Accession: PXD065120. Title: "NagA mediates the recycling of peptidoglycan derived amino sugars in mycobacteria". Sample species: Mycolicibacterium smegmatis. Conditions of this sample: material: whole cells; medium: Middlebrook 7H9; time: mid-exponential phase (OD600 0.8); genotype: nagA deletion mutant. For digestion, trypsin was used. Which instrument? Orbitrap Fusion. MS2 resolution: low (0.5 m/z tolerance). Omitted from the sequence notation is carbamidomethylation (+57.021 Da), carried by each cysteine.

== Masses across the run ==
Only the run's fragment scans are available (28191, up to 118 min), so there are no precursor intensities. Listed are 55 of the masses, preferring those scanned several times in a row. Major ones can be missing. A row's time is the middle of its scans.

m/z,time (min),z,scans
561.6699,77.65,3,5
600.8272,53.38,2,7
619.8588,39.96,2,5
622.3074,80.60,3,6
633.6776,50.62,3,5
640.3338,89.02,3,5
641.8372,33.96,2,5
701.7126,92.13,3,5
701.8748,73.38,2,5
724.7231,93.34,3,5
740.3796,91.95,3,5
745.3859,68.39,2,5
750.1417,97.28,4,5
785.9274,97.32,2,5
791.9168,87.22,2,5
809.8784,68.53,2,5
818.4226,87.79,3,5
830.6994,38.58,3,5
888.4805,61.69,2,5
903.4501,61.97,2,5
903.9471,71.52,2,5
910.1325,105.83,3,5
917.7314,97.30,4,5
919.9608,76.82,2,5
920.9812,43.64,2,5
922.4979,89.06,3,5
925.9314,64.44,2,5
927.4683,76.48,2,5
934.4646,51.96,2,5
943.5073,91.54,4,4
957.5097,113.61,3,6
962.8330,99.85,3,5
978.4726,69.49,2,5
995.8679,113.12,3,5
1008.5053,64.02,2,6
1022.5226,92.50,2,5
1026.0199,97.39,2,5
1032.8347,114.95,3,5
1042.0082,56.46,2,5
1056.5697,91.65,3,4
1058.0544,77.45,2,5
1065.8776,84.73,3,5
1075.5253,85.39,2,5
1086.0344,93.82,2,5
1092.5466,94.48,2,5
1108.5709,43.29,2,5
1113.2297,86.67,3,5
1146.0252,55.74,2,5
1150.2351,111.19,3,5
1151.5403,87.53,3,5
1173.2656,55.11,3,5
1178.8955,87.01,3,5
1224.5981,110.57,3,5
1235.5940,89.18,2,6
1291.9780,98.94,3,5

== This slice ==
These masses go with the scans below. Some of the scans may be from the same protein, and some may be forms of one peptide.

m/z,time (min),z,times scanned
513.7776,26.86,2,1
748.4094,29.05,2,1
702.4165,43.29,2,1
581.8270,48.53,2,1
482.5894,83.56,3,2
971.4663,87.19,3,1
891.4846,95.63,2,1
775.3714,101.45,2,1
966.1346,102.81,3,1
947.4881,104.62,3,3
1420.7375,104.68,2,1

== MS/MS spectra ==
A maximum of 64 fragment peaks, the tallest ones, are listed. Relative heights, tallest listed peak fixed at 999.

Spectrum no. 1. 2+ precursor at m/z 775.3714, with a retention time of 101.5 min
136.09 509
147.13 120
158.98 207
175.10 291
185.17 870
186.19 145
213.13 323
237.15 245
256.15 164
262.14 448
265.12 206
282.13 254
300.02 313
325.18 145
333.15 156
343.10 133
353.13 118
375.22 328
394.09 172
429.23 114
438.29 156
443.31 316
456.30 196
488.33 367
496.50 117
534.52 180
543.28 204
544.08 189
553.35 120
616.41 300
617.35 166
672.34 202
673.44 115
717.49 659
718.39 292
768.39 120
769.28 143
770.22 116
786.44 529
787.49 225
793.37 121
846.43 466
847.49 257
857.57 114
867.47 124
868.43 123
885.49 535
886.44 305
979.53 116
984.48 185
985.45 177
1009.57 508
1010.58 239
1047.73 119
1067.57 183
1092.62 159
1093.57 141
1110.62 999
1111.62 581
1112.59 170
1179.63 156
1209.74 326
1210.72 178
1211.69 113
Interpreted peaks: 147.13 y1 | 333.15 y2 | 793.37 y6 | 979.53 y7 | 1092.62 y8 | 1179.63 y9 | 213.13 b2 | 300.02 b3 | 429.23 y3-17 | 282.13 b3-18 | 353.13 b4-18 | 553.35 b6-18 | 185.17 a2 | 343.10 a4 | 158.98 Imm-W
Putative peptide: DPSASLWM[Oxidation]AELWK, probability 99%

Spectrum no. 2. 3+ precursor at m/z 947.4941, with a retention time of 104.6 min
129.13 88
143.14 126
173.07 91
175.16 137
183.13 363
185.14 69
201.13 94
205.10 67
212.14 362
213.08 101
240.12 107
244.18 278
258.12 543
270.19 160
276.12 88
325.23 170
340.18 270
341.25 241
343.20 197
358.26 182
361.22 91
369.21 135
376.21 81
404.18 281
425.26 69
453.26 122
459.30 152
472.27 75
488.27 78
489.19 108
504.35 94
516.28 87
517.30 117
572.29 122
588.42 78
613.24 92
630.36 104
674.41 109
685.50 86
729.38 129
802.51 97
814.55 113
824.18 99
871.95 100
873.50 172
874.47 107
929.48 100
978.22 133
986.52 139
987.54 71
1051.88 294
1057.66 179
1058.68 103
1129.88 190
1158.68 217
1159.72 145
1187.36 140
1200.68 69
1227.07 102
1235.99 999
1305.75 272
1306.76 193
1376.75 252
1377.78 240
Interpreted peaks: 244.18 y2 | 358.26 y3 | 459.30 y4 | 572.29 y5 | 685.50 y6 | 814.55 y7 | 929.48 y8 | 1200.68 y11 | 978.22 y18^2+ | 1051.88 y19^2+ | 1129.88 y21^2+ | 1187.36 y22^2+ | 1235.99 y23^2+ | 201.13 b2 | 258.12 b3 | 129.13 y1-18 | 340.18 y3-18 | 183.13 b2-18 | 240.12 b3-18 | 173.07 a2 | 343.20 y6^2+ or a4
Putative peptide: EAGLPDGVFNVLQGDKTAVDELLTNPK, probability 99%

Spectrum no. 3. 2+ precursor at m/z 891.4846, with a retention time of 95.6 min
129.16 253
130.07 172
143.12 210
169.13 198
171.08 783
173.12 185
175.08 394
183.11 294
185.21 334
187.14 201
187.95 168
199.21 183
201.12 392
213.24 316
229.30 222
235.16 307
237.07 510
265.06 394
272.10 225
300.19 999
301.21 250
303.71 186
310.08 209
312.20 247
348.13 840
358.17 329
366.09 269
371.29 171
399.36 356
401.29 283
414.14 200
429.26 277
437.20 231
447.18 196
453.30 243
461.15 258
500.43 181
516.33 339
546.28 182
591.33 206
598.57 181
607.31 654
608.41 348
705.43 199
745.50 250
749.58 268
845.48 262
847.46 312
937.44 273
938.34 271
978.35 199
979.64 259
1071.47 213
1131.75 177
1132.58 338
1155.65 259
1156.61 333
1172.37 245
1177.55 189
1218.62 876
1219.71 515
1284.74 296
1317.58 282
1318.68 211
Interpreted peaks: 607.31 y5 | 937.44 y8 | 1155.65 y10 | 1284.74 y11 | 171.08 b2 | 300.19 b3 | 399.36 b4 | 845.48 b8 | 705.43 b13^2+ | 129.16 y1-18 | 143.12 a2 | 272.10 a3 | 371.29 a4 | 608.41 y5 isotope
Putative peptide: GLEVVEFACGIPHLLK, probability 99%

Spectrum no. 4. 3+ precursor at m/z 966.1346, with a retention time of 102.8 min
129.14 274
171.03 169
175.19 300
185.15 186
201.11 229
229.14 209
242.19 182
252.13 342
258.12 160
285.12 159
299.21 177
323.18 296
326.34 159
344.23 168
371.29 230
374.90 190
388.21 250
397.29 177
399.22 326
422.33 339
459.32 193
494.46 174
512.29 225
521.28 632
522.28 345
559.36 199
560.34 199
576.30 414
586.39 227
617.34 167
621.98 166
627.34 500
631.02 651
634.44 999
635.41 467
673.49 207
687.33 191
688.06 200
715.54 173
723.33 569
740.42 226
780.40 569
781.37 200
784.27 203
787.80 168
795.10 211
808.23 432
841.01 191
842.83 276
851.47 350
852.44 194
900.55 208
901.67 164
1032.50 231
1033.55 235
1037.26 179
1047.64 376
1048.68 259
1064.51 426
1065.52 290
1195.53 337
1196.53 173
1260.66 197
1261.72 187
Interpreted peaks: 175.19 y1 | 576.30 y6 | 723.33 y7 | 780.40 y8 | 851.47 y9 | 1064.51 y11 | 1195.53 y12 | 252.13 b2 | 323.18 b3 | 422.33 b4 | 521.28 b5 | 634.44 b6 | 459.32 b9^2+ | 1032.50 b10 | 1260.66 b12 | 631.02 b12^2+ | 687.33 b13^2+ | 344.23 y3-17 | 617.34 b6-17 | 900.55 b9-17 | 635.41 b6 isotope | 781.37 y8 isotope | 852.44 y9 isotope | 1065.52 y11 isotope | 1196.53 y12 isotope | 1261.72 b12 isotope
Putative peptide: NHAVVLPDADLDLAADAMVNAGFGSAGER, probability 99%

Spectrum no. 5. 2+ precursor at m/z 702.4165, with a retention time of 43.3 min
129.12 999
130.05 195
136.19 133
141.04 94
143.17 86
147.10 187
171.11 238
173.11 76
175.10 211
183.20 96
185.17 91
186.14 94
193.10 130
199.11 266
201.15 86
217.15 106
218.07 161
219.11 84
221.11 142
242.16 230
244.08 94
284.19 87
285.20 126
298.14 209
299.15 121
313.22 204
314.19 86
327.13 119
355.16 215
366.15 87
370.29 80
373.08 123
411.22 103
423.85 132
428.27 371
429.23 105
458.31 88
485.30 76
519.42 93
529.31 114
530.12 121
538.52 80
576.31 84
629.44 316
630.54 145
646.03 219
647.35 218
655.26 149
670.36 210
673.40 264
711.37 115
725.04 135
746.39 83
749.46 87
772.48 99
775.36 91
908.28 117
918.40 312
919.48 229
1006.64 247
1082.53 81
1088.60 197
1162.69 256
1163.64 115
Interpreted peaks: 147.10 y1 | 218.07 y2 | 428.27 y4 | 529.31 y5 | 673.40 y7 | 772.48 y8 | 919.48 y9 | 1006.64 y10 | 1162.69 y12 | 646.03 y13^2+ | 242.16 b2 | 299.15 b3 | 485.30 b5 | 629.44 b13^2+ | 129.12 y1-18 | 201.15 y2-17 | 313.22 y3-18 | 411.22 y4-17 | 1088.60 y11-17 | 370.29 a4 | 429.23 y4 isotope | 1163.64 y12 isotope
Putative peptide: IKGVSFVGSTPIAK, probability 99%

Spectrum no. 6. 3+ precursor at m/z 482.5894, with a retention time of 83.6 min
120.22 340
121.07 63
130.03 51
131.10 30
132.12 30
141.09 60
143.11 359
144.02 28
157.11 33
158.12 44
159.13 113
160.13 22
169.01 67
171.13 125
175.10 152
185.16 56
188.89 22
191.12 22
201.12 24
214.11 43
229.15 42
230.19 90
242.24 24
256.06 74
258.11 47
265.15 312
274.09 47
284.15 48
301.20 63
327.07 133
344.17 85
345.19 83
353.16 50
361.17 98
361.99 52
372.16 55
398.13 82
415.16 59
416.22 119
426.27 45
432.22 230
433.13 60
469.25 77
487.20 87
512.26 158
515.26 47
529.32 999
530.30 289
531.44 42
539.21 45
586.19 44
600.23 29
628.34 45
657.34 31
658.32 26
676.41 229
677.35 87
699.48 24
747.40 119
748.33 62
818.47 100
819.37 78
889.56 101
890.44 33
Interpreted peaks: 175.10 y1 | 361.17 y2 | 432.22 y3 | 529.32 y4 | 265.15 y4^2+ | 676.41 y5 | 747.40 y6 | 818.47 y7 | 889.56 y8 | 171.13 b2 | 284.15 b3 | 628.34 b7 | 699.48 b8 | 157.11 y1-18 | 158.12 y1-17 | 344.17 y2-17 | 512.26 y4-17 | 143.11 a2 | 120.22 Imm-F | 159.13 Imm-W | 433.13 y3 isotope | 530.30 y4 isotope | 677.35 y5 isotope | 748.33 y6 isotope | 890.44 y8 isotope
Putative peptide: AVIDSAAAAFPAWR, probability 99%

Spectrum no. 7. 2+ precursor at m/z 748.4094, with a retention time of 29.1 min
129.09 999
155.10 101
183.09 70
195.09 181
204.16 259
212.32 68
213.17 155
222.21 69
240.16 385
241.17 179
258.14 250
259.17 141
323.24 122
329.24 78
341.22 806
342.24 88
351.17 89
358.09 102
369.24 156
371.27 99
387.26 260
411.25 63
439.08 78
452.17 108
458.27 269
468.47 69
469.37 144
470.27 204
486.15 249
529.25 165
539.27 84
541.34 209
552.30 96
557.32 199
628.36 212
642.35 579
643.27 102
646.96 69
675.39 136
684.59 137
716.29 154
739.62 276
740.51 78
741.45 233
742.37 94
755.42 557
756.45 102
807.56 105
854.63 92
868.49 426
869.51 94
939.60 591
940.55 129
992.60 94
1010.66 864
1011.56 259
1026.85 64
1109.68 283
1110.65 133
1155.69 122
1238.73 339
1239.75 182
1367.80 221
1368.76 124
Interpreted peaks: 204.16 y2 | 341.22 y3 | 470.27 y4 | 541.34 y5 | 642.35 y6 | 755.42 y7 | 868.49 y8 | 939.60 y9 | 1010.66 y10 | 1109.68 y11 | 1238.73 y12 | 1367.80 y13 | 684.59 y13^2+ | 258.14 b2 | 387.26 b3 | 486.15 b4 | 557.32 b5 | 628.36 b6 | 741.45 b7 | 371.27 b7^2+ | 854.63 b8 | 1155.69 b11 | 646.96 b12^2+ | 129.09 y1-18 | 323.24 y3-18 | 452.17 y4-18 | 992.60 y10-18 | 240.16 b2-18 | 369.24 b3-18 | 468.47 b4-18 | 539.27 b5-18 | 458.27 a4 | 529.25 a5 | 469.37 b4-17 or b9-18^2+ | 675.39 b13^2+ or y13-18^2+ | 739.62 parent-18^2+ | 643.27 y6 isotope | 742.37 b7 isotope | 756.45 y7 isotope | 869.51 y8 isotope | 940.55 y9 isotope | 1011.56 y10 isotope | 1110.65 y11 isotope | 1239.75 y12 isotope | 1368.76 y13 isotope
Putative peptide: KEEVAAIITAEHGK, probability 99%

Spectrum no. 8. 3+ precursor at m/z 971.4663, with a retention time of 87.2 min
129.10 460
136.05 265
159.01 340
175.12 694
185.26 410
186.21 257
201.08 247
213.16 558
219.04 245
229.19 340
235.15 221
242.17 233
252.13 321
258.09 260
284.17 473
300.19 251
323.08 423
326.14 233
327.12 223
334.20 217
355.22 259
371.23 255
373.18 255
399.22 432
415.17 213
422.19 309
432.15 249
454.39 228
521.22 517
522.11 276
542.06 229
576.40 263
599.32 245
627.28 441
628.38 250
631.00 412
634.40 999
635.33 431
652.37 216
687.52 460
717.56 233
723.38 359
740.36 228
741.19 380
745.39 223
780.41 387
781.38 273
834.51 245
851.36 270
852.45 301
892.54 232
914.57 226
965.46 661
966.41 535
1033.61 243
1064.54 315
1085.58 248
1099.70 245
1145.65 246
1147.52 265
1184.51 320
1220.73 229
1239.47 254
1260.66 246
Compared with scan 4, the neutral mass is about 16.00 Da heavier. The peaks in common include scan 4's b12, b12^2+, b13^2+, y1, y6, y7, y8 and y11.
Interpreted peaks: 175.12 y1 | 432.15 y4 | 576.40 y6 | 723.38 y7 | 780.41 y8 | 965.46 y10 | 1064.54 y11 | 252.13 b2 | 323.08 b3 | 422.19 b4 | 521.22 b5 | 634.40 b6 | 1145.65 b11 | 1260.66 b12 | 631.00 b12^2+ | 687.52 b13^2+ | 415.17 y4-17 | 235.15 b2-17 | 851.36 y9 or b17^2+ | 635.33 b6 isotope
Putative peptide: NHAVVLPDADLDLAADAM[Oxidation]VNAGFGSAGER, probability 99%

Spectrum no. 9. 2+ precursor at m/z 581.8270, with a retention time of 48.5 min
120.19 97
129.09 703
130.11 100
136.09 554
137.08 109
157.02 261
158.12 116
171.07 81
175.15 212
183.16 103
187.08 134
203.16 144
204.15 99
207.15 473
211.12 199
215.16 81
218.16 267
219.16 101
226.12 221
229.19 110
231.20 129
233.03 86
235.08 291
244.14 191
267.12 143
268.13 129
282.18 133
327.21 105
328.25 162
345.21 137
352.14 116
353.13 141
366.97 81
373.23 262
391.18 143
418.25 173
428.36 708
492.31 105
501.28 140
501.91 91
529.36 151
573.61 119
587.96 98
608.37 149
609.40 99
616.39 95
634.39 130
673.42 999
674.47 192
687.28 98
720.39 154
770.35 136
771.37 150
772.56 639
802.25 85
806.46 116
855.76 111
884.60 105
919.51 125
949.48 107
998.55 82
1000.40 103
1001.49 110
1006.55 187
Compared with scan 5, this peptide measures about 241.18 Da lighter. Recurring here: scan 5's y2, y4, y5, y7, y8, y9 and y10. Shifted by that mass: scan 5's b5 to 244.14 (b3 here).
Interpreted peaks: 218.16 y2 | 428.36 y4 | 529.36 y5 | 616.39 y6 | 673.42 y7 | 772.56 y8 | 919.51 y9 | 1006.55 y10 | 157.02 b2 | 244.14 b3 | 391.18 b4 | 634.39 b7 | 226.12 b3-18 | 373.23 b4-18 | 998.55 b11-18 | 129.09 a2 | 120.19 Imm-F | 674.47 y7 isotope
Putative peptide: GVSFVGSTPIAK, probability 99%

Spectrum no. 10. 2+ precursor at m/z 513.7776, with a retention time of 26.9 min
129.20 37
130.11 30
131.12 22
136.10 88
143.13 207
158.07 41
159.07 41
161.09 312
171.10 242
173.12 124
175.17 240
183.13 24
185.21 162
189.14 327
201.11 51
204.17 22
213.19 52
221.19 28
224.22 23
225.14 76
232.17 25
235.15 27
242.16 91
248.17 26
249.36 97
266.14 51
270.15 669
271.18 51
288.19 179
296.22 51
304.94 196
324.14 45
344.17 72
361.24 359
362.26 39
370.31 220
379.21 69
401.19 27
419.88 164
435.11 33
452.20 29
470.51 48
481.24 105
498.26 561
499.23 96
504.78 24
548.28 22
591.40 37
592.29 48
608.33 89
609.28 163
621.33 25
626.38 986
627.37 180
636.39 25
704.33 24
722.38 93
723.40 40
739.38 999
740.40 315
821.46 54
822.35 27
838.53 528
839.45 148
Interpreted peaks: 175.17 y1 | 361.24 y2 | 498.26 y3 | 626.38 y4 | 739.38 y5 | 370.31 y5^2+ | 838.53 y6 | 419.88 y6^2+ | 189.14 b2 | 288.19 b3 | 401.19 b4 | 158.07 y1-17 | 344.17 y2-17 | 481.24 y3-17 | 608.33 y4-18 | 609.28 y4-17 | 722.38 y5-17 | 821.46 y6-17 | 171.10 b2-18 | 270.15 b3-18 | 161.09 a2 | 504.78 parent-18^2+ | 159.07 Imm-W | 362.26 y2 isotope | 499.23 y3 isotope | 627.37 y4 isotope | 723.40 y5-17 isotope | 740.40 y5 isotope | 822.35 y6-17 isotope | 839.45 y6 isotope
Putative peptide: STVIQHWR, probability 99%

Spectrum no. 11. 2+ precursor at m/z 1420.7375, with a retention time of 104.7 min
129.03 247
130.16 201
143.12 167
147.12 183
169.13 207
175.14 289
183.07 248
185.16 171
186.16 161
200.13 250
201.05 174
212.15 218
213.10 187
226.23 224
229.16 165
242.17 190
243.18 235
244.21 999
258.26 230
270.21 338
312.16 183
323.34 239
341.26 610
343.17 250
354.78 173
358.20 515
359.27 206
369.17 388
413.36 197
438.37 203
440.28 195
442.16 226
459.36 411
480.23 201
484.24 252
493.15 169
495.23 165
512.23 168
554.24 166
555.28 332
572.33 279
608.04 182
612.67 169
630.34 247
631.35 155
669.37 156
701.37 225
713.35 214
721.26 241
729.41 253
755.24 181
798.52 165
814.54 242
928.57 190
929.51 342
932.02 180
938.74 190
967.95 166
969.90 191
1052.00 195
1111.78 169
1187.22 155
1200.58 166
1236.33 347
Same neutral mass as scan 2, in a different charge state and at about the same time. Shared peaks include scan 2's y2, y3, y4, y5, y7, y8, y11 and y22^2+.
Interpreted peaks: 147.12 y1 | 244.21 y2 | 358.20 y3 | 459.36 y4 | 572.33 y5 | 814.54 y7 | 929.51 y8 | 1200.58 y11 | 1187.22 y22^2+ | 258.26 b3 | 226.23 y2-18 | 341.26 y3-17 | 183.07 b2-18 | 343.17 a4 | 440.28 a5 | 555.28 a6
Putative peptide: EAGLPDGVFNVLQGDKTAVDELLTNPK, probability 90%

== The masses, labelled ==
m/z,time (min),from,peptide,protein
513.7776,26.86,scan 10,STVIQHWR,methylmalonate-semialdehyde dehydrogenase (CoA acylating) (I7FBH2)
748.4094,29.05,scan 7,KEEVAAIITAEHGK,methylmalonate-semialdehyde dehydrogenase (CoA acylating) (I7FBH2)
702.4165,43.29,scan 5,IKGVSFVGSTPIAK,methylmalonate-semialdehyde dehydrogenase (CoA acylating) (I7FBH2)
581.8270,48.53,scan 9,GVSFVGSTPIAK,methylmalonate-semialdehyde dehydrogenase (CoA acylating) (I7FBH2)
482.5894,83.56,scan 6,AVIDSAAAAFPAWR,methylmalonate-semialdehyde dehydrogenase (CoA acylating) (I7FBH2)
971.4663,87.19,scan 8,NHAVVLPDADLDLAADAM[Oxidation]VNAGFGSAGER,methylmalonate-semialdehyde dehydrogenase (CoA acylating) (I7FBH2)
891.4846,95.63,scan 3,GLEVVEFACGIPHLLK,methylmalonate-semialdehyde dehydrogenase (CoA acylating) (I7FBH2)
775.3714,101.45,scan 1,DPSASLWM[Oxidation]AELWK,methylmalonate-semialdehyde dehydrogenase (CoA acylating) (I7FBH2)
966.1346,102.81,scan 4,NHAVVLPDADLDLAADAMVNAGFGSAGER,methylmalonate-semialdehyde dehydrogenase (CoA acylating) (I7FBH2)
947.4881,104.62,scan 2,EAGLPDGVFNVLQGDKTAVDELLTNPK,methylmalonate-semialdehyde dehydrogenase (CoA acylating) (I7FBH2)
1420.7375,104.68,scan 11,EAGLPDGVFNVLQGDKTAVDELLTNPK,methylmalonate-semialdehyde dehydrogenase (CoA acylating) (I7FBH2)

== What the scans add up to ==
- Scans 1, 2, 3, 4, 5, 6, 7, 8, 9, 10 and 11: 9 peptides of methylmalonate-semialdehyde dehydrogenase (CoA acylating) (MSMEI_2387, I7FBH2). These scans cover residues 2-9, 46-59, 81-94, 106-121, 179-232 and 253-281 of its 497 residues.